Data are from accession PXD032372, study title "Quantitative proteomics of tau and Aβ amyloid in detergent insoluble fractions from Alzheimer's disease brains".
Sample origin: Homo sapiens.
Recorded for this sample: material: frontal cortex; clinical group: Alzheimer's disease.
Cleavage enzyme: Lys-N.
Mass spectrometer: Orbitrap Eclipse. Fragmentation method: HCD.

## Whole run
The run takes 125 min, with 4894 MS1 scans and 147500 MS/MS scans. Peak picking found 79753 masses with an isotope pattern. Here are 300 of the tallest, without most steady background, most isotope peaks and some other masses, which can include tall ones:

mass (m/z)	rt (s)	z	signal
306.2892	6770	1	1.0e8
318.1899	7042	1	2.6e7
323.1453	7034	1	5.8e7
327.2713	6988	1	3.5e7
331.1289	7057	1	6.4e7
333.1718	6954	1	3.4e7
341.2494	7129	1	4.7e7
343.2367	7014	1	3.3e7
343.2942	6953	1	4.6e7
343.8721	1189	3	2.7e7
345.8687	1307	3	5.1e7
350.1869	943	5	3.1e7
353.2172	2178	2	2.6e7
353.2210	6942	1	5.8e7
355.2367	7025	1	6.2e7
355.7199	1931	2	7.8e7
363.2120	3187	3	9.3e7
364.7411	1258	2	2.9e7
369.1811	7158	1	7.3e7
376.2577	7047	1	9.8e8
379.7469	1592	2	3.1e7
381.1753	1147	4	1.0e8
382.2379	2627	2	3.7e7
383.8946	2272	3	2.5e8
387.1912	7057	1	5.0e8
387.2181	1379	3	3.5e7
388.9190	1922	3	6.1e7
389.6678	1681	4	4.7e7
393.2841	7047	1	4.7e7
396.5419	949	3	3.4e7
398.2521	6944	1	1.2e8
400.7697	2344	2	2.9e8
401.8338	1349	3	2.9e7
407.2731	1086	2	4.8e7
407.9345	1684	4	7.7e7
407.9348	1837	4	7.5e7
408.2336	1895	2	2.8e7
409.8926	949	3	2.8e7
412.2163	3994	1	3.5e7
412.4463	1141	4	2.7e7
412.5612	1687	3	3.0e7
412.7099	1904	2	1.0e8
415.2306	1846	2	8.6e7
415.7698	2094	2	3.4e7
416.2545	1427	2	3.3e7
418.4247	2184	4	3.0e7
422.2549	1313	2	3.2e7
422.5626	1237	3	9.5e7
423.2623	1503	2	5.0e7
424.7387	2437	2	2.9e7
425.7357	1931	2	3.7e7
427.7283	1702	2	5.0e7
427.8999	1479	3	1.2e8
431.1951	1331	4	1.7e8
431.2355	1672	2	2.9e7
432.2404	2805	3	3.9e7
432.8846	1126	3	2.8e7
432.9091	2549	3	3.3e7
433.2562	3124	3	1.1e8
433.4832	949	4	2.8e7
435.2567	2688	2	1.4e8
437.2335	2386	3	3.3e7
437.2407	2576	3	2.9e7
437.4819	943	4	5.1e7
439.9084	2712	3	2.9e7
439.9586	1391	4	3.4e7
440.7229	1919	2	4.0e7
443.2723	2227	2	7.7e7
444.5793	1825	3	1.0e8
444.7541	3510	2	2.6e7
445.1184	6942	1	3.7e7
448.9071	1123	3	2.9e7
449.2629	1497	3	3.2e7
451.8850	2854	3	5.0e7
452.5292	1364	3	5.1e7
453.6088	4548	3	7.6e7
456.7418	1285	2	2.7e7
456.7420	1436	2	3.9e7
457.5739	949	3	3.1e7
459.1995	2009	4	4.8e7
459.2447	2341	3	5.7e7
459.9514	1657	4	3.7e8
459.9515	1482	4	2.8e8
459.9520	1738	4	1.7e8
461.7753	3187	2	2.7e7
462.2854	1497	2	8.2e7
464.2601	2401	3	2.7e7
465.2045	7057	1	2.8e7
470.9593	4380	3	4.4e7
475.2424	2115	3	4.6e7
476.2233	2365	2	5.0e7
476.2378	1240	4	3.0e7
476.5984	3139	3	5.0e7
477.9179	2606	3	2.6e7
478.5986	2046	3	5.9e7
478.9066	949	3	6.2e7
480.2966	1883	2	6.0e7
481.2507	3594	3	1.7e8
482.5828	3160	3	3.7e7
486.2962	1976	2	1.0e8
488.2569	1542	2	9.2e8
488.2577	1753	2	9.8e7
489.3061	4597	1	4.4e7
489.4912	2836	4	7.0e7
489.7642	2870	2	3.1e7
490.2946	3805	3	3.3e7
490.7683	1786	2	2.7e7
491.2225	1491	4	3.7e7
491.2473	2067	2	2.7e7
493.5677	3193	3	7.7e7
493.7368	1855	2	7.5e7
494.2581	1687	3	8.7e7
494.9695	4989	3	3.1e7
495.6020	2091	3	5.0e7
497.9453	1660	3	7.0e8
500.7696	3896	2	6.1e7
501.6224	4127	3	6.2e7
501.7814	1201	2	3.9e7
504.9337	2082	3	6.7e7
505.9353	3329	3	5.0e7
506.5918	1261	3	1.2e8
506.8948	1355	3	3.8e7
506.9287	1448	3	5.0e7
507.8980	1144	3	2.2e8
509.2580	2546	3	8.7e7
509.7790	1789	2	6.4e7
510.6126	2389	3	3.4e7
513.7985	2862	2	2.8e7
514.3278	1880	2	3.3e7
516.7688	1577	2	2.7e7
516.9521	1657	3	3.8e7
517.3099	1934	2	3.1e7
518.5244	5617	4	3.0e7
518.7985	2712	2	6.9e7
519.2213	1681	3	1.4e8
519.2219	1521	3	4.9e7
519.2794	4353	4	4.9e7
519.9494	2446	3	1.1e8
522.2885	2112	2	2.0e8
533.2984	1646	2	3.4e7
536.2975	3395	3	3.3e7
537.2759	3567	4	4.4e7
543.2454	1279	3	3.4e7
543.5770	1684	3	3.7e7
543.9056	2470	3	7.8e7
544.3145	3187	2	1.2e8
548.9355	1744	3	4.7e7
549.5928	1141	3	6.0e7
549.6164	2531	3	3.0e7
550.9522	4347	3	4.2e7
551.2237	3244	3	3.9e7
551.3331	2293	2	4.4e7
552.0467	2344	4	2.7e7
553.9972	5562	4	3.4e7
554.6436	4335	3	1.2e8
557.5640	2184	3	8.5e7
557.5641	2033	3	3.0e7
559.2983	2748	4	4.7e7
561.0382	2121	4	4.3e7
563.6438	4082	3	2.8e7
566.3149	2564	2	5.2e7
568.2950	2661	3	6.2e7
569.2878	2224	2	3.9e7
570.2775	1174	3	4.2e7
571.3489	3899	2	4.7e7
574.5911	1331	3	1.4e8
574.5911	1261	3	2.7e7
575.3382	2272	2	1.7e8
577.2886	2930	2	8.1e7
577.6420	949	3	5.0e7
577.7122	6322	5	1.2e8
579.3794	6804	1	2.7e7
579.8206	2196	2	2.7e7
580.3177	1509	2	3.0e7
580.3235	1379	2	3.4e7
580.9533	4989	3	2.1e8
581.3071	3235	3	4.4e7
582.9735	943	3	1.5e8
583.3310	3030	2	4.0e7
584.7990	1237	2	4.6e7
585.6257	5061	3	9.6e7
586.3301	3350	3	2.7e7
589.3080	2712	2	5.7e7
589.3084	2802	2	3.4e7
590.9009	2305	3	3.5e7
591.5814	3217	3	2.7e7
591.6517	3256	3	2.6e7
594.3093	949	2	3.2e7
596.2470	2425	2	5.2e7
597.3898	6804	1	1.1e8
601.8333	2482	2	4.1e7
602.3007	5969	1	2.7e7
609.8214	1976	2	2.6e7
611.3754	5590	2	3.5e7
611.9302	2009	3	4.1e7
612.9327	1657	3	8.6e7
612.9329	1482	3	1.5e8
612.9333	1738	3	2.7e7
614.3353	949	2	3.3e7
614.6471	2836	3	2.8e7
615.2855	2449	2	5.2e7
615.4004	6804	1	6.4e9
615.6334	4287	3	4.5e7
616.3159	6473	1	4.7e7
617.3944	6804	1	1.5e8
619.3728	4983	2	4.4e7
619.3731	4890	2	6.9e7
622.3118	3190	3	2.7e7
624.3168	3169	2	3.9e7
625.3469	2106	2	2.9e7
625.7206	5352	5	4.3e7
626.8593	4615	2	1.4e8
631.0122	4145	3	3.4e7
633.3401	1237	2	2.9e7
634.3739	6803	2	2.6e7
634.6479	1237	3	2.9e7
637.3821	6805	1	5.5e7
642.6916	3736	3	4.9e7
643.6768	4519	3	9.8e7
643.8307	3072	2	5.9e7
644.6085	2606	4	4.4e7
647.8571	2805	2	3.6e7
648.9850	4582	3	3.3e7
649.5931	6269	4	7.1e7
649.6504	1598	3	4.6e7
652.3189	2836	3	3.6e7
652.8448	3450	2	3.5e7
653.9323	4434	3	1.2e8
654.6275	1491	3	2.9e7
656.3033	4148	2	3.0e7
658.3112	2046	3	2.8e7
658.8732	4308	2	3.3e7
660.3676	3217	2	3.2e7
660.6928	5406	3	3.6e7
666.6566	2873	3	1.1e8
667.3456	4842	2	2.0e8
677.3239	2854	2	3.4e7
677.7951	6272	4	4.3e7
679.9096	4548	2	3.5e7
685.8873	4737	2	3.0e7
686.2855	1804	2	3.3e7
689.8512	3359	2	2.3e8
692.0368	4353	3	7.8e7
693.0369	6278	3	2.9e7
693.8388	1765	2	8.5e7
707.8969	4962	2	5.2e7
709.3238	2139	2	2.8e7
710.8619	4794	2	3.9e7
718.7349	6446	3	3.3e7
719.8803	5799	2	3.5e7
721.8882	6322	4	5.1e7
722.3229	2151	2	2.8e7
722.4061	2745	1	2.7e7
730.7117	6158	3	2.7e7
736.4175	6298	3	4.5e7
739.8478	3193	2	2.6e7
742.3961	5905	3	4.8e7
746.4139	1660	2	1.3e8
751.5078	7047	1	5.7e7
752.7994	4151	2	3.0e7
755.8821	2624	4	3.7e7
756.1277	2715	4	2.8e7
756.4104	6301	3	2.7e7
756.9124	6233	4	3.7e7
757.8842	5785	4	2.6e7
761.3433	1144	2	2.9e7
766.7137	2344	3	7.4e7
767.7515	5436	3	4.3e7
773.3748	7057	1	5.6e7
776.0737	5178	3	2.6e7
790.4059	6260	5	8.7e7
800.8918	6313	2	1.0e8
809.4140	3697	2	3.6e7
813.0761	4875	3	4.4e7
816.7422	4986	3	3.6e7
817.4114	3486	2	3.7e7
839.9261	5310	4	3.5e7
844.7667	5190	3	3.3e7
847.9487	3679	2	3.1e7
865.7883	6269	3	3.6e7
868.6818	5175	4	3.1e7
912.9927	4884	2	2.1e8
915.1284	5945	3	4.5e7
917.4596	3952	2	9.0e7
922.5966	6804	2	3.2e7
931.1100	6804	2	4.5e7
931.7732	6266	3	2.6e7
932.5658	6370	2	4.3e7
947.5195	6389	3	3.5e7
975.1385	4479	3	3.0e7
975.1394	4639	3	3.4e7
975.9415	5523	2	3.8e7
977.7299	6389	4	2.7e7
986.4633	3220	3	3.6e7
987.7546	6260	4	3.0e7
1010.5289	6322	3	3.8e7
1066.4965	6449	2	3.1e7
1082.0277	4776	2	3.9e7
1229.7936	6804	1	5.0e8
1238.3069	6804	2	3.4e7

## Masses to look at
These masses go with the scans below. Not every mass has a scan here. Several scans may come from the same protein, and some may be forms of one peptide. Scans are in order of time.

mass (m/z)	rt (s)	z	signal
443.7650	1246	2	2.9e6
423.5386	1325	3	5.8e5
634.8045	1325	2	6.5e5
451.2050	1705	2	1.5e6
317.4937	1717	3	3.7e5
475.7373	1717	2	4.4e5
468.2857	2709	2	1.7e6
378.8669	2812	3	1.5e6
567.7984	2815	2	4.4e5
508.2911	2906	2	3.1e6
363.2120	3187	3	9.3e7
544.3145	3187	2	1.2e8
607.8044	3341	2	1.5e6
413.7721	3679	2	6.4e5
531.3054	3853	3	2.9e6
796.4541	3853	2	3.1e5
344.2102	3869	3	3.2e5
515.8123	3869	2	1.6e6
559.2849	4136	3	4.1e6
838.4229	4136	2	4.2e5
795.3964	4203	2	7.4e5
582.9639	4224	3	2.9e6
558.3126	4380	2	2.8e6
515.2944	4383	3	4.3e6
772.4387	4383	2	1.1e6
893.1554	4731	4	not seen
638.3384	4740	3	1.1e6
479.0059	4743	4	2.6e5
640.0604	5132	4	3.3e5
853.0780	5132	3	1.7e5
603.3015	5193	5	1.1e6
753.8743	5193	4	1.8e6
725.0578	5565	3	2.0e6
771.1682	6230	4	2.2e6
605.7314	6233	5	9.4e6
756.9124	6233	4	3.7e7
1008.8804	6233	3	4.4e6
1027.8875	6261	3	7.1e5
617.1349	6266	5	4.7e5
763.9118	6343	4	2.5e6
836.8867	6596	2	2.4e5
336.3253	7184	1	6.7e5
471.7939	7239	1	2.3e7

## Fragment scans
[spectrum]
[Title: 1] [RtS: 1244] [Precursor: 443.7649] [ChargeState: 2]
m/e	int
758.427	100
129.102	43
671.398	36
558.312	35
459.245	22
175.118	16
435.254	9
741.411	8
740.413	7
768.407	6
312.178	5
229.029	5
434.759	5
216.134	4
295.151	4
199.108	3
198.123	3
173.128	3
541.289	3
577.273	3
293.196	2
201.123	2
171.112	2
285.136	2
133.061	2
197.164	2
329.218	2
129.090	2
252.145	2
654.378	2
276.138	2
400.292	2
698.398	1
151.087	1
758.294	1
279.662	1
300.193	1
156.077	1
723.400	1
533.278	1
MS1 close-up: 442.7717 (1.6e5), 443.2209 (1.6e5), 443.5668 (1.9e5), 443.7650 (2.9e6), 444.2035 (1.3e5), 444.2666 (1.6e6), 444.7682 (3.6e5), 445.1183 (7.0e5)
Possible identities:
1. KSIVFHR [high]
Annotated peaks:
175.118  y1
312.178  y2
459.245  y3
558.312  y4
279.662  y4^2+
671.398  y5
758.427  y6
216.134  b2
329.218  b3
295.151  y2-NH3
541.289  y4-NH3
654.378  y5-NH3
740.413  y6-H2O
741.411  y6-NH3
198.123  b2-H2O
199.108  b2-NH3
434.759  precursor-H2O^2+
435.254  precursor-NH3^2+
173.128  internal SI-CO
201.123  internal SI
285.136  internal FH
300.193  internal SIV

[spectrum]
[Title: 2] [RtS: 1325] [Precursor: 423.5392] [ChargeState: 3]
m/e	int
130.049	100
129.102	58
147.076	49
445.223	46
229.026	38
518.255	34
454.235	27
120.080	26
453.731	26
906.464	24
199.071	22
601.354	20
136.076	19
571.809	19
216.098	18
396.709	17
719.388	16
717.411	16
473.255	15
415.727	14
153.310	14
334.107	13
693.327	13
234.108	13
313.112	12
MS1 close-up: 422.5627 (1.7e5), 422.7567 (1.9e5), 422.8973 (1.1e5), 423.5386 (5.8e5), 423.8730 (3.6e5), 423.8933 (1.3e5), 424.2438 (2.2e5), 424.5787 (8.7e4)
Possible identities:
1. KVRFC(cam)TNESQ [fairly high]
Annotated peaks:
147.076  y1
234.108  y2
396.709  b6^2+
906.464  b7
453.731  b7^2+
518.255  b8^2+
130.049  y1-NH3
216.098  y2-H2O
445.223  b7-NH3^2+
120.080  Imm-F
454.235  b7^2+ isotope

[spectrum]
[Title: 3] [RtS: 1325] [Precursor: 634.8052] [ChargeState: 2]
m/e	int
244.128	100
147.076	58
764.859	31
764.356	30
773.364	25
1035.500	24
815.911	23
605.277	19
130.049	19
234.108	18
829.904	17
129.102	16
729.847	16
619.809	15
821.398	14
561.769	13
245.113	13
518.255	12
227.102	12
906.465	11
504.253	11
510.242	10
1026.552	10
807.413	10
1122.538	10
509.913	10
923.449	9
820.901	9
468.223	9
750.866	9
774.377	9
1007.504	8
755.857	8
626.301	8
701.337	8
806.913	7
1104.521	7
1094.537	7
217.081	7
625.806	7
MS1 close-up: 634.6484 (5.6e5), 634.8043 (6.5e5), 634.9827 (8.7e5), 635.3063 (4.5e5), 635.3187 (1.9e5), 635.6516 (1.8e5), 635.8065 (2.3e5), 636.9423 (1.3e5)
The same neutral mass as scan 2, at another charge and at about the same time. Shared peaks include that scan's b7, b8^2+, y1 and y2.
Possible identities:
1. KVRFC(cam)TNESQ [fairly high]
Annotated peaks:
147.076  y1
234.108  y2
906.465  b7
1035.500  b8
518.255  b8^2+
1122.538  b9
561.769  b9^2+
130.049  y1-NH3
217.081  y2-NH3
1104.521  b9-H2O
1007.504  a8
1094.537  a9

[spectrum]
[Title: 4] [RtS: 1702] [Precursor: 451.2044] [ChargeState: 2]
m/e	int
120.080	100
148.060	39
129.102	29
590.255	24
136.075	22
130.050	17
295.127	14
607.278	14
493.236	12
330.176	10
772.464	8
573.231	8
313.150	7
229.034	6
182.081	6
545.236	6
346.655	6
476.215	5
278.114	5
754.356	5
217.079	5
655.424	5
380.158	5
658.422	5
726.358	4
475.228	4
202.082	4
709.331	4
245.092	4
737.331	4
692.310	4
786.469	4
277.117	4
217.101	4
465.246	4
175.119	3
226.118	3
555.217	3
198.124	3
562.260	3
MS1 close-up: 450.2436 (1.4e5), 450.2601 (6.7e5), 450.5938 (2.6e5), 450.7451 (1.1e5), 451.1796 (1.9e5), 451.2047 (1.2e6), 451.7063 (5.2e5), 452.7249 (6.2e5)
Possible identities:
1. KSNYNFE [high]
Annotated peaks:
148.060  y1
295.127  y2
330.176  b3
493.236  b4
607.278  b5
754.356  b6
130.050  y1-H2O
277.117  y2-H2O
555.217  y4-NH3
198.124  b2-H2O
313.150  b3-NH3
475.228  b4-H2O
476.215  b4-NH3
590.255  b5-NH3
737.331  b6-NH3
465.246  a4
726.358  a6
202.082  internal SN
278.114  internal NY
120.080  Imm-F
136.075  Imm-Y

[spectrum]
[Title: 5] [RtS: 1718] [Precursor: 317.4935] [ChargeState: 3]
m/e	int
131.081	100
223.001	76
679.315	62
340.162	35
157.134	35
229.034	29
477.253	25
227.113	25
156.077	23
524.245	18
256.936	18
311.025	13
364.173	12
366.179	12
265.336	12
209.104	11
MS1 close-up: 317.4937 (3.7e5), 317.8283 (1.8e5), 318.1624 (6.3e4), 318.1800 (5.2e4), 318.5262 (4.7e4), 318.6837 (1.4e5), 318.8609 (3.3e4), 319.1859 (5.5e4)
Possible identities:
1. SALSDLHAH [high]
Annotated peaks:
156.077  y1
227.113  y2
364.173  y3
477.253  y4
679.315  y6
340.162  y6^2+
209.104  y2-H2O
131.081  a2
366.179  internal DLH

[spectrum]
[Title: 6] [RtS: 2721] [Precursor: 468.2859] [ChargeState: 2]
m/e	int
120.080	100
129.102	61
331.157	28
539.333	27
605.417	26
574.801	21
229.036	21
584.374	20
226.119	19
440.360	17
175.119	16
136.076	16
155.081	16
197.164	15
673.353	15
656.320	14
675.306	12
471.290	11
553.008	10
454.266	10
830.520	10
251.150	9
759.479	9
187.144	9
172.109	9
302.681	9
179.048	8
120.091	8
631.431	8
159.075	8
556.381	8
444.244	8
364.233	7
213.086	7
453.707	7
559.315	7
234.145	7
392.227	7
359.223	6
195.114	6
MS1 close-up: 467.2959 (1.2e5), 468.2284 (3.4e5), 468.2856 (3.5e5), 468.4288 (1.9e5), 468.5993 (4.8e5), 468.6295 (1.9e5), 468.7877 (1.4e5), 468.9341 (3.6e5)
Possible identities:
1. KLHLLPGAS [fairly high]
Annotated peaks:
331.157  y4
444.244  y5
605.417  b5
759.479  b7
830.520  b8
159.075  y2-H2O

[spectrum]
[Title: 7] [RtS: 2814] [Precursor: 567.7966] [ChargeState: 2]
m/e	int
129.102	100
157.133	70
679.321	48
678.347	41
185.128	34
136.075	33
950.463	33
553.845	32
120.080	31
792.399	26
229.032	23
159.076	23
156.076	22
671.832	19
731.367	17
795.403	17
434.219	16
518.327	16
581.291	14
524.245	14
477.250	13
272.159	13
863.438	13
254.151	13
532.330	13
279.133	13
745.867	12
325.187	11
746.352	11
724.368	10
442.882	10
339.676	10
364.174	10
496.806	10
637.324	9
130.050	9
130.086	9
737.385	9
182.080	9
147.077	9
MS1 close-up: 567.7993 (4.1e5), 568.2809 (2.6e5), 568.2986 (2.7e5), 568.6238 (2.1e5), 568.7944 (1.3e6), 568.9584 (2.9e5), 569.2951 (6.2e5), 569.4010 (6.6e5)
Relative to scan 5, this peptide measures about 184.12 Da heavier. Shared peaks include scan 5's y1, y3, y4 and y6.
Possible identities:
1. ALSALSDLHAH [high]
Annotated peaks:
156.076  y1
364.174  y3
477.250  y4
679.321  y6
792.399  y7
863.438  y8
950.463  y9
185.128  b2
272.159  b3
254.151  b3-H2O
325.187  b4-H2O
157.133  a2

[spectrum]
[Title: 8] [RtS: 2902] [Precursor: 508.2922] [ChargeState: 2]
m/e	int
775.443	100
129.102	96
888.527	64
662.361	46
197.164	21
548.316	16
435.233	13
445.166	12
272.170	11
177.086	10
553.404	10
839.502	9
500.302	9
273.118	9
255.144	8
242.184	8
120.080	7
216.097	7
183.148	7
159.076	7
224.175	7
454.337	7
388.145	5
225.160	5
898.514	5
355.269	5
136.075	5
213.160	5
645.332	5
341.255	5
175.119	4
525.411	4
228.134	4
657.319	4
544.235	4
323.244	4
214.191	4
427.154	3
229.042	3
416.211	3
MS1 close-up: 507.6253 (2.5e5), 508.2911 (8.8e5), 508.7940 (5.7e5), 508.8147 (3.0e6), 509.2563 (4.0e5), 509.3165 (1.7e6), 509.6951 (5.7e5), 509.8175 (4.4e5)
Possible identities:
1. KLVLVGDGGTG [high]
Annotated peaks:
177.086  y2
242.184  b2
341.255  b3
454.337  b4
553.404  b5
839.502  b9
159.076  y2-H2O
216.097  y3-H2O
273.118  y4-H2O
388.145  y5-H2O
445.166  y6-H2O
544.235  y7-H2O
657.319  y8-H2O
224.175  b2-H2O
225.160  b2-NH3
323.244  b3-H2O
214.191  a2
525.411  a5
Likely also present: KLLNLYPR [z=2] - y1 175.119, y2 272.170, b3 355.269, y3 435.233, y4 548.316, y5 662.361, y6 775.443, y7 888.527

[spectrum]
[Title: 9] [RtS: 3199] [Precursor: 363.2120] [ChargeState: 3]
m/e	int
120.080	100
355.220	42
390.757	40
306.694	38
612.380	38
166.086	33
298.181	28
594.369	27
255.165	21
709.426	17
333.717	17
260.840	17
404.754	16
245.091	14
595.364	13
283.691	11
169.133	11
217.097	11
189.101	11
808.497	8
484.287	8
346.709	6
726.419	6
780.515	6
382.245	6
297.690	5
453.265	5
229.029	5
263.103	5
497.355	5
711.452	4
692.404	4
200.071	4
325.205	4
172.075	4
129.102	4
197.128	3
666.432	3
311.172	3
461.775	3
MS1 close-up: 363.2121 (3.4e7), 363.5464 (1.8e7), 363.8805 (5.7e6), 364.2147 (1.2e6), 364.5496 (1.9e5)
Possible identities:
1. KLRVDPVNF [high]
Annotated peaks:
166.086  y1
497.355  b4
612.380  b5
306.694  b5^2+
709.426  b6
355.220  b6^2+
808.497  b7
404.754  b7^2+
461.775  b8^2+
263.103  y2-NH3
594.369  b5-H2O
297.690  b5-H2O^2+
298.181  b5-NH3^2+
692.404  b6-NH3
346.709  b6-NH3^2+
453.265  b8-NH3^2+
169.133  internal PV-CO
197.128  internal PV
311.172  internal PVN
484.287  internal LRVD
120.080  Imm-F

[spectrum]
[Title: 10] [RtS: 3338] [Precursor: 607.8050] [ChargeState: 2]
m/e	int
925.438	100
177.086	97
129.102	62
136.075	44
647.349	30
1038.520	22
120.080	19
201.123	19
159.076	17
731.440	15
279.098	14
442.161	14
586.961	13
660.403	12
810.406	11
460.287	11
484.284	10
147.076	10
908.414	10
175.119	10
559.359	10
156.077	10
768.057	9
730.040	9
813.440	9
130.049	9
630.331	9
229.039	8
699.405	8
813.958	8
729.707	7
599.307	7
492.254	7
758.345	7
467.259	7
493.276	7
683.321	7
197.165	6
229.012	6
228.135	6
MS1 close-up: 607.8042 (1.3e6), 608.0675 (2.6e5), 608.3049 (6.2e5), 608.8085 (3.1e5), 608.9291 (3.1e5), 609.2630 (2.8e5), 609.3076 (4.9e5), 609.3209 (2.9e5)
Possible identities:
1. KNLQYYDISA [high]
Annotated peaks:
177.086  y2
484.284  b4
647.349  b5
810.406  b6
925.438  b7
1038.520  b8
159.076  y2-H2O
467.259  b4-NH3
908.414  b7-NH3
201.123  internal IS
228.135  internal NL
279.098  internal YD
442.161  internal YYD
136.075  Imm-Y

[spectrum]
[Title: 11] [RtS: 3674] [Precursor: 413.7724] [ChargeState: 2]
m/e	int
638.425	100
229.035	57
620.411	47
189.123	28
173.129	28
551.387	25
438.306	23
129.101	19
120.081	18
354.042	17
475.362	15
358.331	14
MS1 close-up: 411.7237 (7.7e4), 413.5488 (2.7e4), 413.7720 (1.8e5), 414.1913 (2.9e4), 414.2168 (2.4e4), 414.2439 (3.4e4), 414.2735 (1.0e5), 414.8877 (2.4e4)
Possible identities:
1. KPVLISLG [fairly high]
Annotated peaks:
189.123  y2
438.306  b4
551.387  b5
638.425  b6
620.411  b6-H2O

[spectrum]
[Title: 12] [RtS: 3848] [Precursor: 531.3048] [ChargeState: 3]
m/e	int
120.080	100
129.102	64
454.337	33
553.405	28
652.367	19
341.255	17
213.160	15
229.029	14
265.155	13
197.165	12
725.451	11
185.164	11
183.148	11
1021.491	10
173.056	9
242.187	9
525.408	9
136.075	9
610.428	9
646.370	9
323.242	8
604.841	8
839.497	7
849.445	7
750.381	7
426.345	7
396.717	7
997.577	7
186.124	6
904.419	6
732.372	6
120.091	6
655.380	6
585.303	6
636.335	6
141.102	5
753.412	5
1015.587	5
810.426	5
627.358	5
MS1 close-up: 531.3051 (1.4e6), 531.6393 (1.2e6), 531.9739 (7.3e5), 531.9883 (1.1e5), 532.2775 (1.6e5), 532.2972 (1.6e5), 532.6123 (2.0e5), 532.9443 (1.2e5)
Against scan 8, this peptide measures about 576.32 Da heavier. The peaks in common include scan 8's b2, b3, b4, b5 and b9. Shifted by that mass: scan 8's y2 to 753.412 (y7 here).
Possible identities:
1. KLVLVGDGGTGKTTFV [high]
Annotated peaks:
265.155  y2
652.367  y6
753.412  y7
810.426  y8
242.187  b2
341.255  b3
454.337  b4
553.405  b5
610.428  b6
725.451  b7
839.497  b9
997.577  b11
396.717  y8-H2O^2+
849.445  y9-H2O
1021.491  y11-H2O
323.242  b3-H2O
655.380  b14-H2O^2+
426.345  a4
525.408  a5
173.056  internal GD
185.164  internal LV-CO
186.124  internal GK
213.160  internal LV
120.080  Imm-F

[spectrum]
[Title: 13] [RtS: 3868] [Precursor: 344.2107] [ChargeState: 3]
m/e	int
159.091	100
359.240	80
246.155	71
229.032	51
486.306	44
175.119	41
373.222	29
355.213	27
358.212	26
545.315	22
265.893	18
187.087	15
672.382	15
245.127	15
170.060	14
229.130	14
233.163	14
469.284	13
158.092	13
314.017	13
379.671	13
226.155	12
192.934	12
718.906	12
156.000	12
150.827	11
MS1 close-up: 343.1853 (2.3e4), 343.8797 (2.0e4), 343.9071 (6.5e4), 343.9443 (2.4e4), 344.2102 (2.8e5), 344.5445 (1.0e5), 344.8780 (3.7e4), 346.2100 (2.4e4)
Possible identities:
1. KPFLWLAR [high]
Annotated peaks:
175.119  y1
246.155  y2
359.240  y3
545.315  y4
226.155  b2
373.222  b3
486.306  b4
672.382  b5
158.092  y1-NH3
229.130  y2-NH3
355.213  b3-H2O
469.284  b4-NH3
245.127  internal PF
358.212  internal PFL
159.091  Imm-W

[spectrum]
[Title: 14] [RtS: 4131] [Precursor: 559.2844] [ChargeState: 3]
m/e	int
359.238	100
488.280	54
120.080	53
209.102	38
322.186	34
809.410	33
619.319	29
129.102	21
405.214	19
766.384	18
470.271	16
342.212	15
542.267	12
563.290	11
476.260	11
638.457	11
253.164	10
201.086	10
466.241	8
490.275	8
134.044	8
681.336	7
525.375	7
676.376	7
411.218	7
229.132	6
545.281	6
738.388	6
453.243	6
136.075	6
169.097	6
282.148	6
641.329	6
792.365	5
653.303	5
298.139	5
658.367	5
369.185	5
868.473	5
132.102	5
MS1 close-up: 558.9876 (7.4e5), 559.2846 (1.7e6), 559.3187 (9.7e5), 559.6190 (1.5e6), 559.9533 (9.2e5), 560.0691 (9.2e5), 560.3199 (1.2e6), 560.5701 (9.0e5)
Possible identities:
1. AHLPAEFTPAVHASLD [high]
Annotated peaks:
134.044  y1
641.329  y6
809.410  y8
405.214  y8^2+
209.102  b2
322.186  b3
490.275  b5
619.319  b6
766.384  b7
738.388  a7
169.097  internal PA
201.086  internal AE
298.139  internal PAE
476.260  internal PAVHA
563.290  internal PAVHAS
120.080  Imm-F

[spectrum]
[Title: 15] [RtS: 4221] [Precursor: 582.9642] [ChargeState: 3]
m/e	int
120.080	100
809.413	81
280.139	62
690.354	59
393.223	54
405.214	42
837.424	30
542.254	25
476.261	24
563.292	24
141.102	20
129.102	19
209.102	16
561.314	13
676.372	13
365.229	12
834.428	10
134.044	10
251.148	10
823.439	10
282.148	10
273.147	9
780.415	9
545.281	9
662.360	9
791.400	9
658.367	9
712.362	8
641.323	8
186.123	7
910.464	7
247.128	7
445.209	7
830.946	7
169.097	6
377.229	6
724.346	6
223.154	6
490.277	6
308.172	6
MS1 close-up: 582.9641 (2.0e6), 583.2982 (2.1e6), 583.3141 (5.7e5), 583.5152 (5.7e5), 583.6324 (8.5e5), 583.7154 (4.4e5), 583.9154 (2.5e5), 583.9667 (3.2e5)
Compared with scan 14, this peptide measures about 71.04 Da heavier. Recurring here: scan 14's y1, y6, y8 and y8^2+. Shifted by that mass: scan 14's b2 to 280.139 (b3 here), b3 to 393.223 (b4 here), b5 to 561.314 (b6 here), b6 to 690.354 (b7 here), b7 to 837.424 (b8 here).
Possible identities:
1. AAHLPAEFTPAVHASLD [high]
Annotated peaks:
134.044  y1
247.128  y2
542.254  y5
641.323  y6
712.362  y7
809.413  y8
405.214  y8^2+
910.464  y9
280.139  b3
393.223  b4
490.277  b5
561.314  b6
690.354  b7
837.424  b8
791.400  y8-H2O
365.229  a4
662.360  a7
141.102  internal PA-CO
169.097  internal PA
209.102  internal AH
223.154  internal HL-CO
251.148  internal HL
308.172  internal AVH
445.209  internal PAEF
476.261  internal PAVHA
563.292  internal PAVHAS
120.080  Imm-F

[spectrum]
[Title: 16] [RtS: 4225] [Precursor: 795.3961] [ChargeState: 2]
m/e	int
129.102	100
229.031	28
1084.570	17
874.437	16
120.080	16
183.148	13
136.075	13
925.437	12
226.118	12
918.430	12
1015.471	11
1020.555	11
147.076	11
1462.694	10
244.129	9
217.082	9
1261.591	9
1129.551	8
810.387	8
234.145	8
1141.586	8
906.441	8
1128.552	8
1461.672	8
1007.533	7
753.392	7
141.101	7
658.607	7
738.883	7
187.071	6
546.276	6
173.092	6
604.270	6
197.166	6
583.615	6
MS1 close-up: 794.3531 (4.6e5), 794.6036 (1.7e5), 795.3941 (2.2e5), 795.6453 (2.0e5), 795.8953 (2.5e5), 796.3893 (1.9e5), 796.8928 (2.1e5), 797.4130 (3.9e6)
Possible identities:
1. KTVTDFC(cam)YLLDKS [fairly high]
Annotated peaks:
234.145  y2
1261.591  y10
1015.471  b8
1128.552  b9
120.080  Imm-F
136.075  Imm-Y
1129.551  b9 isotope

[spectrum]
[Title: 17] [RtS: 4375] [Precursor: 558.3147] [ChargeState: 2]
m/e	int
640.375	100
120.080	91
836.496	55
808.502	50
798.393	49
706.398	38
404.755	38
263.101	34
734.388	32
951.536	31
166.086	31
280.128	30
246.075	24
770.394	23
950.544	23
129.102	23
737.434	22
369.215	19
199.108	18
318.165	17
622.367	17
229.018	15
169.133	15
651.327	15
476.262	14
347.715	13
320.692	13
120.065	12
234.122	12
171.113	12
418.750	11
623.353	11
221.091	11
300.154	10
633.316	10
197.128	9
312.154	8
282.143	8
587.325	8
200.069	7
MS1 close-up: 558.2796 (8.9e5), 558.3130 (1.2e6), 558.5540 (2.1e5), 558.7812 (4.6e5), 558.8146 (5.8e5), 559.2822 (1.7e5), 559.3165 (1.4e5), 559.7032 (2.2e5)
Possible identities: unassigned

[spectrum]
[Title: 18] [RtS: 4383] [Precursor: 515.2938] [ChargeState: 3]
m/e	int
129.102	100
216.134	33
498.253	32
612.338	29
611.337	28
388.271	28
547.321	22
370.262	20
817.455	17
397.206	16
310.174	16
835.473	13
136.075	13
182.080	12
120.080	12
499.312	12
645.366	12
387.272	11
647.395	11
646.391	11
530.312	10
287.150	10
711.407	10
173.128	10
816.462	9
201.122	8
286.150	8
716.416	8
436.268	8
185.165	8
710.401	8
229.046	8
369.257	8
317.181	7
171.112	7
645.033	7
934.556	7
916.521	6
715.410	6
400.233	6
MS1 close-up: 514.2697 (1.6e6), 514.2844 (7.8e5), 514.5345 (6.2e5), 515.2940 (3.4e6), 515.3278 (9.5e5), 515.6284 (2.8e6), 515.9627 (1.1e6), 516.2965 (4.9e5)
Possible identities:
1. KFLASVSTVLTSKY [high]
Annotated peaks:
182.080  y1
310.174  y2
397.206  y3
498.253  y4
611.337  y5
710.401  y6
547.321  b5
646.391  b6
715.410  b7-H2O
816.462  b8-H2O
317.181  internal TSK
120.080  Imm-F
136.075  Imm-Y

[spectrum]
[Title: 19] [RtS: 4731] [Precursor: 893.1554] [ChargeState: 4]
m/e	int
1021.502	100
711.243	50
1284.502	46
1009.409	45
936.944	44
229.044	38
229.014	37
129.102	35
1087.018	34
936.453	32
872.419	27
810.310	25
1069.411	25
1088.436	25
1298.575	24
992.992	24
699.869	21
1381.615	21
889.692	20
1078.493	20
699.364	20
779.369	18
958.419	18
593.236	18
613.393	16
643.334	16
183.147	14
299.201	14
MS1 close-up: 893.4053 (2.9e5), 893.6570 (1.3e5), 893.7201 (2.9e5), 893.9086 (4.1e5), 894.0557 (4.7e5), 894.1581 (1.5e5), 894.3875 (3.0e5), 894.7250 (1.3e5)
Possible identities:
1. KNVAGDGVNRC(cam)ILC(cam)GEQLGMLGSAC(cam)VVC(cam)EDC(cam)K [fairly high]
Annotated peaks:
711.243  y5
810.310  y6
1069.411  y8
1284.502  y11
699.364  b13^2+
872.419  b16^2+
936.453  b17^2+
992.992  b18^2+
1021.502  b19^2+
1087.018  b20^2+
129.102  y1-H2O
1078.493  b20-NH3^2+
699.869  b13^2+ isotope

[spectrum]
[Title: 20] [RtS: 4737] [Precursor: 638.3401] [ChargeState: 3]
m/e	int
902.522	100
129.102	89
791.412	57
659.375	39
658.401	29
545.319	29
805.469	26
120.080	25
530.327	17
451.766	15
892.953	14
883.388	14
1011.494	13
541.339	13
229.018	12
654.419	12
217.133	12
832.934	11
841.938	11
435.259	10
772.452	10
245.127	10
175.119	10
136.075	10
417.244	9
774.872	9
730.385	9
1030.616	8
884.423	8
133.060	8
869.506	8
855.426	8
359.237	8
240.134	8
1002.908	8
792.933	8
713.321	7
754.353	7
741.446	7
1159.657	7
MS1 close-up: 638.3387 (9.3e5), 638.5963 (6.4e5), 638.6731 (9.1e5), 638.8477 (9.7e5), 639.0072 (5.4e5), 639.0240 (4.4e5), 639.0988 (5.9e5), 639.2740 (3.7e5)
Relative to scan 13, this peptide measures about 882.39 Da heavier. Shared peaks include that scan's y1, y3 and y4.
Possible identities:
1. KSNYNFEKPFLWLAR [high]
Annotated peaks:
175.119  y1
359.237  y3
545.319  y4
658.401  y5
805.469  y6
902.522  y7
451.766  y7^2+
1030.616  y8
1159.657  y9
892.953  y14^2+
754.353  b6
883.388  b7
1011.494  b8
217.133  internal PF-CO
245.127  internal PF
120.080  Imm-F
136.075  Imm-Y
Likely also present: KADLLLSTQPGREEGSPLELERL [z=4] - y3 417.244, y4 530.327, b6 654.419, y5 659.375, b7 741.446, y6 772.452, y7 869.506

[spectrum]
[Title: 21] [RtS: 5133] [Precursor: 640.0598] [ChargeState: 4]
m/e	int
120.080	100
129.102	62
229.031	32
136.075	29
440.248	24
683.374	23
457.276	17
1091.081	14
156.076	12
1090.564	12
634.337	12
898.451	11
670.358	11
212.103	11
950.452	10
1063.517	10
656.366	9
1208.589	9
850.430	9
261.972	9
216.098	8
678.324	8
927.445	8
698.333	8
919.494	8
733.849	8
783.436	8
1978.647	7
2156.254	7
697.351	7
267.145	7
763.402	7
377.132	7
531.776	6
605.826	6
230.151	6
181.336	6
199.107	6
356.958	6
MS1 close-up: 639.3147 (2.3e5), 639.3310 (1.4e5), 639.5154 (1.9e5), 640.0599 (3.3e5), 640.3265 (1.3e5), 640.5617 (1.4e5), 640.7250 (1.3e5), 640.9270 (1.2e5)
Possible identities:
1. KTLNPEFNEEFFYDIKHSDLA [fairly high]
Annotated peaks:
670.358  y6
783.436  y7
898.451  y8
1208.589  y10
678.324  y11^2+
230.151  b2
457.276  b4
683.374  b6
733.849  y12-H2O^2+
440.248  b4-NH3
927.445  b8-NH3
212.103  internal NP
120.080  Imm-F
136.075  Imm-Y

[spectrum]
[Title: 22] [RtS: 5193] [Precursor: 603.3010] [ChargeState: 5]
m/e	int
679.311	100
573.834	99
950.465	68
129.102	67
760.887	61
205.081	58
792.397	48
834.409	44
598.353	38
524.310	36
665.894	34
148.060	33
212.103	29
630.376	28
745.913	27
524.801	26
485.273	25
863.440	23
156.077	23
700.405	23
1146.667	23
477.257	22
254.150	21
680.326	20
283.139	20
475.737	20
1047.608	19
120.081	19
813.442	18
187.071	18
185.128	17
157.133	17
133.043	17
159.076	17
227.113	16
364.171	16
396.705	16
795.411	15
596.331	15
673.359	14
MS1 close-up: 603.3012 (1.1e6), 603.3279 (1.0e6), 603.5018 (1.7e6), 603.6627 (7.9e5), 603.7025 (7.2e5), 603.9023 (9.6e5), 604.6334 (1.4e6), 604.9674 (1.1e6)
Compared with scan 7, this peptide measures about 1877.89 Da heavier. Shared peaks include scan 7's y1, y3, y4, y6, y7, y8 and y9.
Possible identities:
1. KVADALTNAVAHVDDM(ox)PNALSALSDLHAH [high]
Annotated peaks:
156.077  y1
227.113  y2
364.171  y3
477.257  y4
679.311  y6
792.397  y7
396.705  y7^2+
863.440  y8
950.465  y9
475.737  y9^2+
673.359  y13^2+
485.273  b5
598.353  b6
813.442  b8
596.331  b12^2+
760.887  b15^2+
834.409  b16^2+
157.133  internal AL-CO
159.076  internal SA
185.128  internal AL
187.071  internal AD
212.103  internal PN
283.139  internal PNA

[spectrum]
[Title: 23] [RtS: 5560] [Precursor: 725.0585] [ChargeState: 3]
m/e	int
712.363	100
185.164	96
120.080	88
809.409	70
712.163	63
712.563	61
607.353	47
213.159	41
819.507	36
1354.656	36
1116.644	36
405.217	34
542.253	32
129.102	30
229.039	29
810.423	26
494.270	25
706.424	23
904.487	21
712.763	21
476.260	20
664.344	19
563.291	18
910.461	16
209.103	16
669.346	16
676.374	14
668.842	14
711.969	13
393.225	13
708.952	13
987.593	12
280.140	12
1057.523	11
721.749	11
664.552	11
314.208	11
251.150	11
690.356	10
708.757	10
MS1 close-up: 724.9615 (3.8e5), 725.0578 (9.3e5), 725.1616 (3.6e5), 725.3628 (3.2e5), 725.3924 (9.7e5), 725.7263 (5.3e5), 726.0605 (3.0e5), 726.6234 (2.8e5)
Relative to scan 15, this peptide measures about 426.28 Da heavier. Recurring here: that scan's y5, y7, y8, y8^2+ and y9. Moved by the same mass: scan 15's b3 to 706.424 (b7 here), b4 to 819.507 (b8 here), b6 to 987.593 (b10 here), b7 to 1116.644 (b11 here).
Possible identities:
1. LVTLAAHLPAEFTPAVHASLD [high]
Annotated peaks:
542.253  y5
712.363  y7
809.409  y8
405.217  y8^2+
910.461  y9
1057.523  y10
1354.656  y13
213.159  b2
314.208  b3
706.424  b7
819.507  b8
987.593  b10
1116.644  b11
668.842  y13-H2O^2+
185.164  a2
209.103  internal AH
251.150  internal HL
280.140  internal AAH
393.225  internal LAAH
476.260  internal PAVHA
563.291  internal PAVHAS
120.080  Imm-F
669.346  y13-H2O^2+ isotope

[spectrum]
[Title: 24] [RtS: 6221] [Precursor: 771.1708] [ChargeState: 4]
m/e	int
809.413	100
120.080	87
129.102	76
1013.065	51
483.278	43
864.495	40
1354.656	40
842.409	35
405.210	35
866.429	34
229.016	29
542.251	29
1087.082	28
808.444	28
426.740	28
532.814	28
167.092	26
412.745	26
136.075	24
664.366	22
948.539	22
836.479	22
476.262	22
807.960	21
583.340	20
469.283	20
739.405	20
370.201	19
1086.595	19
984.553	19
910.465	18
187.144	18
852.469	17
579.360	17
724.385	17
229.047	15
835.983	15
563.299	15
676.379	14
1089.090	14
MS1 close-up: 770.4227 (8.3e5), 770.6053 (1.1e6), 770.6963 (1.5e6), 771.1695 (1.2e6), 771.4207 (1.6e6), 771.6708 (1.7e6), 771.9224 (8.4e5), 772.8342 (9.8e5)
Possible identities:
1. KLLSHC(cam)LLVTLAAH(cam)LPAEFTPAVHASLD [very low]
Annotated peaks:
542.251  y5
809.413  y8
405.210  y8^2+
910.465  y9
1354.656  y13
579.360  b5
370.201  b6^2+
852.469  b7
426.740  b7^2+
483.278  b8^2+
532.814  b9^2+
583.340  b10^2+
807.960  b14^2+
864.495  b15^2+
948.539  b17^2+
1013.065  b18^2+
1086.595  b19^2+
476.262  internal AH(cam)LP
120.080  Imm-F

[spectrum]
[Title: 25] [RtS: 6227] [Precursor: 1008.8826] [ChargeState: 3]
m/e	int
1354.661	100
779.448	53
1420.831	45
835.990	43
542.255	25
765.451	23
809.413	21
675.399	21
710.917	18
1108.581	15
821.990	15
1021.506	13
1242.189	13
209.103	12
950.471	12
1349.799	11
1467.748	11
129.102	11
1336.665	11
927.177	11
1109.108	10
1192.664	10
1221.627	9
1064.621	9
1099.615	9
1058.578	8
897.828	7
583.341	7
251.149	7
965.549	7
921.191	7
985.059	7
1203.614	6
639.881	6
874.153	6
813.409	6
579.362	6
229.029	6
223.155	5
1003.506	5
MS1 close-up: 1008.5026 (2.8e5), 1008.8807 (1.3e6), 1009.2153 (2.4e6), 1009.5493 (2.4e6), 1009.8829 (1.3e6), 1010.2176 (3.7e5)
Compared with scan 23, this peptide measures about 851.47 Da heavier. Recurring here: that scan's y5, y8 and y13. Shifted by that mass: that scan's b2 to 1064.621 (b9 here).
Possible identities:
1. KLLSHC(cam)LLVTLAAHLPAEFTPAVHASLD [fairly high]
Annotated peaks:
542.255  y5
809.413  y8
1354.661  y13
1467.748  y14
579.362  b5
965.549  b8
1064.621  b9
583.341  b10^2+
639.881  b11^2+
1349.799  b12
675.399  b12^2+
1420.831  b13
710.917  b13^2+
779.448  b14^2+
835.990  b15^2+
1192.664  b22^2+
1242.189  b23^2+
1099.615  b20-H2O^2+
209.103  internal AH
223.155  internal HL-CO
251.149  internal HL

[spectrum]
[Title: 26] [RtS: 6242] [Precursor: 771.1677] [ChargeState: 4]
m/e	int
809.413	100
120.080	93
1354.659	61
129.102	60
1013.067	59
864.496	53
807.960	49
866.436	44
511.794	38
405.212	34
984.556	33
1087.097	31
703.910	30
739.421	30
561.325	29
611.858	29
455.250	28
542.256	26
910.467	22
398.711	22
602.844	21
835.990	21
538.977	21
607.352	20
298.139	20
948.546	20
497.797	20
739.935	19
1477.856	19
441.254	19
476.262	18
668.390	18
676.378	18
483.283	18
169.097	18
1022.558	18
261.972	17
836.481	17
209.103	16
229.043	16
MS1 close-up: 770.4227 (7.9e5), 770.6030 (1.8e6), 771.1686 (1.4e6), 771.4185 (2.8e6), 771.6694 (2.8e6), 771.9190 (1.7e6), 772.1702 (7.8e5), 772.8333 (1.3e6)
Relative to scan 25, this peptide measures about 57.02 Da heavier. The peaks in common include that scan's y5, y8 and y13. Moved by the same mass, divided by the ion's charge: scan 25's b10^2+ to 611.858, b11^2+ to 668.390, b12^2+ to 703.910, b13 to 1477.856, b13^2+ to 739.421.
Possible identities:
1. KLLSH(cam)C(cam)LLVTLAAHLPAEFTPAVHASLD [medium]
Annotated peaks:
542.256  y5
809.413  y8
405.212  y8^2+
910.467  y9
1354.659  y13
1087.097  y21^2+
398.711  b6^2+
455.250  b7^2+
511.794  b8^2+
561.325  b9^2+
611.858  b10^2+
668.390  b11^2+
703.910  b12^2+
1477.856  b13
739.421  b13^2+
807.960  b14^2+
538.977  b14^3+
864.496  b15^2+
948.546  b17^2+
1013.067  b18^2+
602.844  b10-H2O^2+
169.097  internal PA
209.103  internal AH
298.139  internal PAE
476.262  internal PAVHA
120.080  Imm-F

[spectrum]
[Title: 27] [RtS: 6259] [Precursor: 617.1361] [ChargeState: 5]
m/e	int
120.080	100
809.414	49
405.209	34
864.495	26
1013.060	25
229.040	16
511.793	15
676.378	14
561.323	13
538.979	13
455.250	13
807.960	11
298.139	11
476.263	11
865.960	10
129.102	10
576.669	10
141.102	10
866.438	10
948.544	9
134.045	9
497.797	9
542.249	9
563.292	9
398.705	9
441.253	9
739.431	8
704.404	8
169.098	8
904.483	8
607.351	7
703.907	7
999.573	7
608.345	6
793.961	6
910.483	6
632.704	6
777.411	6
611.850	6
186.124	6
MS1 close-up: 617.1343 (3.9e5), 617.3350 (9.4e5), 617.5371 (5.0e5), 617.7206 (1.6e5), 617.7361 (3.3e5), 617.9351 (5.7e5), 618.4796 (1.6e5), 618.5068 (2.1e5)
Possible identities:
1. (cam)-KLLSHC(cam)LLVTLAAHLPAEFTPAVHASLD [very low]
2. KLLSH(cam)C(cam)LLVTLAAHLPAEFTPAVHASLD [very low]
3. K(cam)LLSHC(cam)LLVTLAAHLPAEFTPAVHASLD [very low]
Annotated peaks, taking the likeliest candidate:
134.045  y1
542.249  y5
809.414  y8
405.209  y8^2+
186.124  b1
398.705  b6^2+
455.250  b7^2+
511.793  b8^2+
561.323  b9^2+
611.850  b10^2+
703.907  b12^2+
739.431  b13^2+
807.960  b14^2+
538.979  b14^3+
864.495  b15^2+
576.669  b15^3+
948.544  b17^2+
632.704  b17^3+
1013.060  b18^2+
141.102  b2-H2O^2+
169.098  internal PA
298.139  internal PAE
476.263  internal PAVHA
563.292  internal PAVHAS
120.080  Imm-F
704.404  b12^2+ isotope

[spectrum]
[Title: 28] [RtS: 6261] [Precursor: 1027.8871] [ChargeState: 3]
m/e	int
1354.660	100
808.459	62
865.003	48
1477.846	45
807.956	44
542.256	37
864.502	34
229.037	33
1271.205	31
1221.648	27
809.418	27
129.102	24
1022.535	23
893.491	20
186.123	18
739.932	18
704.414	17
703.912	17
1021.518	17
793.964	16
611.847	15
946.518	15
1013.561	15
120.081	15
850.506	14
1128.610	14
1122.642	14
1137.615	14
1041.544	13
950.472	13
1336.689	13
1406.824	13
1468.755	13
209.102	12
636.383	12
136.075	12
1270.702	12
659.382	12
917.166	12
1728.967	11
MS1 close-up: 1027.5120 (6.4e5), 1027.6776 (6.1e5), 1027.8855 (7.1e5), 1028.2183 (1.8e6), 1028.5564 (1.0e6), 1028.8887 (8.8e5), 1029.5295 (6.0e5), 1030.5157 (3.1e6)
Possible identities:
1. (cam)-KLLSHC(cam)LLVTLAAHLPAEFTPAVHASLD [very low]
2. KLLSH(cam)C(cam)LLVTLAAHLPAEFTPAVHASLD [very low]
3. K(cam)LLSHC(cam)LLVTLAAHLPAEFTPAVHASLD [very low]
Annotated peaks, taking the likeliest candidate:
542.256  y5
809.418  y8
1354.660  y13
186.123  b1
636.383  b5
611.847  b10^2+
1406.824  b12
703.912  b12^2+
1477.846  b13
807.956  b14^2+
864.502  b15^2+
1270.702  b23^2+
659.382  b11-H2O^2+
1128.610  b20-NH3^2+
209.102  internal AH
120.081  Imm-F
704.414  b12^2+ isotope
808.459  b14^2+ isotope
865.003  b15^2+ isotope
1271.205  b23^2+ isotope

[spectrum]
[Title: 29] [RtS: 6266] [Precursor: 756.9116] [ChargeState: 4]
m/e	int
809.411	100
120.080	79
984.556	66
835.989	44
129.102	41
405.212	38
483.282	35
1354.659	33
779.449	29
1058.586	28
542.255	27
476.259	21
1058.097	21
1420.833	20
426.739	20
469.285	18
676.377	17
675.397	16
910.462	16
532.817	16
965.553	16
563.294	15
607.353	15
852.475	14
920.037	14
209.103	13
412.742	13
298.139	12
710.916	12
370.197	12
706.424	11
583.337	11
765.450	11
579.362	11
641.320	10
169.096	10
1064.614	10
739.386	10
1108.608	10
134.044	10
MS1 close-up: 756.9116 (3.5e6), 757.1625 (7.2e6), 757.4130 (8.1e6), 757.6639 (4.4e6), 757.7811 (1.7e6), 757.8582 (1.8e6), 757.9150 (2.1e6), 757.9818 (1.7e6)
Same neutral mass as scan 25, at another charge. Recurring here: scan 25's b12^2+, b13, b13^2+, b14^2+, b15^2+, y5, y8 and y13.
Possible identities:
1. KLLSHC(cam)LLVTLAAHLPAEFTPAVHASLD [high]
Annotated peaks:
134.044  y1
542.255  y5
641.320  y6
809.411  y8
405.212  y8^2+
910.462  y9
1354.659  y13
579.362  b5
739.386  b6
370.197  b6^2+
852.475  b7
426.739  b7^2+
965.553  b8
483.282  b8^2+
1064.614  b9
532.817  b9^2+
583.337  b10^2+
675.397  b12^2+
1420.833  b13
710.916  b13^2+
779.449  b14^2+
835.989  b15^2+
920.037  b17^2+
984.556  b18^2+
1058.097  b19^2+
1108.608  b20^2+
169.096  internal PA
209.103  internal AH
298.139  internal PAE
476.259  internal PAVHA
563.294  internal PAVHAS
120.080  Imm-F

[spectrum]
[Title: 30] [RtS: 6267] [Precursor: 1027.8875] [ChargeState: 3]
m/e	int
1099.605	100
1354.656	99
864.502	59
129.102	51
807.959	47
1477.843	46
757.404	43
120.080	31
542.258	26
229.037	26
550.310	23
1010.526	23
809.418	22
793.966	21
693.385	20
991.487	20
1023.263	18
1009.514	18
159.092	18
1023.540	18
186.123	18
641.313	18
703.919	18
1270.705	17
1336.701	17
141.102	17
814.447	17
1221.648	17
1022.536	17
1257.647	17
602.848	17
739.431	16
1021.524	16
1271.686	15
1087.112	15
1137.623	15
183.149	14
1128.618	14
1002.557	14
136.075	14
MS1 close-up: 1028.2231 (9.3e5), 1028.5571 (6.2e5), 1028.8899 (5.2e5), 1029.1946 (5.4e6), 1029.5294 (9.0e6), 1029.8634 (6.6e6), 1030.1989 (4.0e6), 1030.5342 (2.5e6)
Possible identities:
1. KLLSH(cam)C(cam)LLVTLAAHLPAEFTPAVHASLD [very low]
2. (cam)-KLLSHC(cam)LLVTLAAHLPAEFTPAVHASLD [very low]
Annotated peaks, taking the likeliest candidate:
542.258  y5
641.313  y6
809.418  y8
1354.656  y13
703.919  b12^2+
1477.843  b13
739.431  b13^2+
807.959  b14^2+
864.502  b15^2+
1270.705  b23^2+
1021.524  y20-H2O^2+
602.848  b10-H2O^2+
1128.618  b20-NH3^2+
120.080  Imm-F

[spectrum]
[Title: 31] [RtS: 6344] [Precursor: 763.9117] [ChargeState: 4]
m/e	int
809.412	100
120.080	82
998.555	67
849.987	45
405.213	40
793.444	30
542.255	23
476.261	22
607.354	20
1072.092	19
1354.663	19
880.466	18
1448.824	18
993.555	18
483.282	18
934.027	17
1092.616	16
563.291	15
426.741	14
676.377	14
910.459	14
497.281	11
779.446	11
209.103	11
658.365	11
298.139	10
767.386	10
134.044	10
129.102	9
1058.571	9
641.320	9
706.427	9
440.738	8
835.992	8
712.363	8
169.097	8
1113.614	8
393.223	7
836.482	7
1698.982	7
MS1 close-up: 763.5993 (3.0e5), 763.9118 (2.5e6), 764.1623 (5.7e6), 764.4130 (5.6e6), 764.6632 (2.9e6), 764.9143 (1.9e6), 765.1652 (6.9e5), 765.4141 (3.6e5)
Relative to scan 25, this peptide measures about 27.99 Da heavier. Shared peaks include that scan's y5, y8 and y13. Shifted by that mass, divided by the ion's charge: scan 25's b5 to 607.354, b8 to 993.555, b9 to 1092.616, b13 to 1448.824, b14^2+ to 793.444.
Possible identities:
1. (fo)-KLLSHC(cam)LLVTLAAHLPAEFTPAVHASLD [low]
2. KLLS(fo)HC(cam)LLVTLAAHLPAEFTPAVHASLD [very low]
3. K(fo)LLSHC(cam)LLVTLAAHLPAEFTPAVHASLD [very low]
Annotated peaks, taking the likeliest candidate:
134.044  y1
542.255  y5
641.320  y6
712.363  y7
809.412  y8
405.213  y8^2+
910.459  y9
1354.663  y13
607.354  b5
767.386  b6
880.466  b7
440.738  b7^2+
993.555  b8
497.281  b8^2+
1092.616  b9
1448.824  b13
793.444  b14^2+
1698.982  b15
849.987  b15^2+
934.027  b17^2+
998.555  b18^2+
1072.092  b19^2+
1113.614  b20-H2O^2+
129.102  a1
169.097  internal PA
209.103  internal AH
298.139  internal PAE
393.223  internal LAAH
476.261  internal PAVHA
563.291  internal PAVHAS
120.080  Imm-F

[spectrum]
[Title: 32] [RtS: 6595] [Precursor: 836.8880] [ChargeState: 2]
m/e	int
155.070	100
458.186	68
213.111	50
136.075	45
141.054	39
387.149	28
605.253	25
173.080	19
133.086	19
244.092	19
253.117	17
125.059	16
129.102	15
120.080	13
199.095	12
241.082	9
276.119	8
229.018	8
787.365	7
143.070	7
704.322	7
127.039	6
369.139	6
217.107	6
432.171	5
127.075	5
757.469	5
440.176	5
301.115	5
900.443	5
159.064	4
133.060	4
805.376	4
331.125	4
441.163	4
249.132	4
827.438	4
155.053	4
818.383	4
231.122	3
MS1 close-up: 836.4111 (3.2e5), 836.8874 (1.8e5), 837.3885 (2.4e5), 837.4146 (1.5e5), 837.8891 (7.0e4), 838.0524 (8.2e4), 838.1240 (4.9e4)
Possible identities:
1. (ac)-TDQAFVTLTTNDAYA [fairly high]
Annotated peaks:
253.117  y2
387.149  b3
458.186  b4
605.253  b5
704.322  b6
805.376  b7
241.082  b2-H2O
369.139  b3-H2O
440.176  b4-H2O
441.163  b4-NH3
787.365  b7-H2O
900.443  b8-H2O
301.115  internal NDA
331.125  internal TND
432.171  internal TTND
120.080  Imm-F
136.075  Imm-Y

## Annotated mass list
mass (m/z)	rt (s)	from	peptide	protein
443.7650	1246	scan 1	KSIVFHR	RAN
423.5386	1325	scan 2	KVRFC(cam)TNESQ	LHPP
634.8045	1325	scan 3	KVRFC(cam)TNESQ	LHPP
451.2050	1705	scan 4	KSNYNFE	RAN
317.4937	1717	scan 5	SALSDLHAH	HBA1 (or a close relative)
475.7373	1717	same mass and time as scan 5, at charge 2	SALSDLHAH	HBA1 (or a close relative)
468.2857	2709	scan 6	KLHLLPGAS	RPH3A (or a close relative)
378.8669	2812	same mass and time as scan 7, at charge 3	ALSALSDLHAH	HBA1 (or a close relative)
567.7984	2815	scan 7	ALSALSDLHAH	HBA1 (or a close relative)
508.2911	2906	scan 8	KLVLVGDGGTG	RAN
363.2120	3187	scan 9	KLRVDPVNF	HBA1 (or a close relative)
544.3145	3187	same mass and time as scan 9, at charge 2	KLRVDPVNF	HBA1 (or a close relative)
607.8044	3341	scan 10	KNLQYYDISA	RAN
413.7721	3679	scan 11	KPVLISLG	LHPP
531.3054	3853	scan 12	KLVLVGDGGTGKTTFV	RAN
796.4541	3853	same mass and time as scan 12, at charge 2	KLVLVGDGGTGKTTFV	RAN
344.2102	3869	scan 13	KPFLWLAR	RAN
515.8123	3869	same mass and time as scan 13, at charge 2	KPFLWLAR	RAN
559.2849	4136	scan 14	AHLPAEFTPAVHASLD	HBA1 (or a close relative)
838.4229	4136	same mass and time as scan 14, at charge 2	AHLPAEFTPAVHASLD	HBA1 (or a close relative)
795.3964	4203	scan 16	KTVTDFC(cam)YLLDKS	SCAI
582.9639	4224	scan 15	AAHLPAEFTPAVHASLD	HBA1 (or a close relative)
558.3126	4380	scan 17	unassigned	-
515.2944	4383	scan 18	KFLASVSTVLTSKY	HBA1 (or a close relative)
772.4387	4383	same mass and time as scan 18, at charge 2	KFLASVSTVLTSKY	HBA1 (or a close relative)
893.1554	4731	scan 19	KNVAGDGVNRC(cam)ILC(cam)GEQLGMLGSAC(cam)VVC(cam)EDC(cam)K	RPH3A
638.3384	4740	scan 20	KSNYNFEKPFLWLAR	RAN
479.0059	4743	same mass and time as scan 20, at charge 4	KSNYNFEKPFLWLAR	RAN
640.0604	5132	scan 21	KTLNPEFNEEFFYDIKHSDLA	RPH3A
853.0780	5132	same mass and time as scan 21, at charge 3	KTLNPEFNEEFFYDIKHSDLA	RPH3A
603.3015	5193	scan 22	KVADALTNAVAHVDDM(ox)PNALSALSDLHAH	HBA1 (or a close relative)
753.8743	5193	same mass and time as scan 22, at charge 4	KVADALTNAVAHVDDM(ox)PNALSALSDLHAH	HBA1 (or a close relative)
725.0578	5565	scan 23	LVTLAAHLPAEFTPAVHASLD	HBA1 (or a close relative)
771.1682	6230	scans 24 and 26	KLLSH(cam)C(cam)LLVTLAAHLPAEFTPAVHASLD (uncertain)	HBA1 (or a close relative), if the peptide is right
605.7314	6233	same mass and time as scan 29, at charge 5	KLLSHC(cam)LLVTLAAHLPAEFTPAVHASLD	HBA1 (or a close relative)
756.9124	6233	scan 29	KLLSHC(cam)LLVTLAAHLPAEFTPAVHASLD	HBA1 (or a close relative)
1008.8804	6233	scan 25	KLLSHC(cam)LLVTLAAHLPAEFTPAVHASLD	HBA1 (or a close relative)
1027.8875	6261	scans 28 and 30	(cam)-KLLSHC(cam)LLVTLAAHLPAEFTPAVHASLD (only a guess)	HBA1 (or a close relative), if the peptide is right
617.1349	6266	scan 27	(cam)-KLLSHC(cam)LLVTLAAHLPAEFTPAVHASLD (site uncertain)	HBA1 (or a close relative)
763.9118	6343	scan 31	(fo)-KLLSHC(cam)LLVTLAAHLPAEFTPAVHASLD (uncertain)	HBA1 (or a close relative), if the peptide is right
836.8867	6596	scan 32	(ac)-TDQAFVTLTTNDAYA	GYG1
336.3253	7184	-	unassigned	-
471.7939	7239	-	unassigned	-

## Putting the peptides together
- Scans 1, 4, 8, 10, 12, 13 and 20: 7 peptides of GTP-binding nuclear protein Ran (RAN, P62826). These scans cover residues 12-27, 134-140 and 142-166 of its 216 residues.
- Scans 2, 3 and 11: 2 peptides of Phospholysine phosphohistidine inorganic pyrophosphate phosphatase (LHPP, Q9H008). These scans cover residues 49-58 and 147-154 of its 270 residues.
- Scans 5, 7, 9, 14, 15, 18, 22, 23, 25, 27 and 29: 9 peptides of Hemoglobin subunit alpha (HBA1, P69905). These scans cover residues 62-141 of its 142 residues. Scans 24, 26, 28, 30 and 31 may belong here too.
- Scans 6, 19 and 21: 3 peptides of Rabphilin-3A (RPH3A, Q9Y2J0). These scans cover residues 88-119, 433-441 and 611-631 of its 694 residues. 1 of the peptides could also come from a close relative.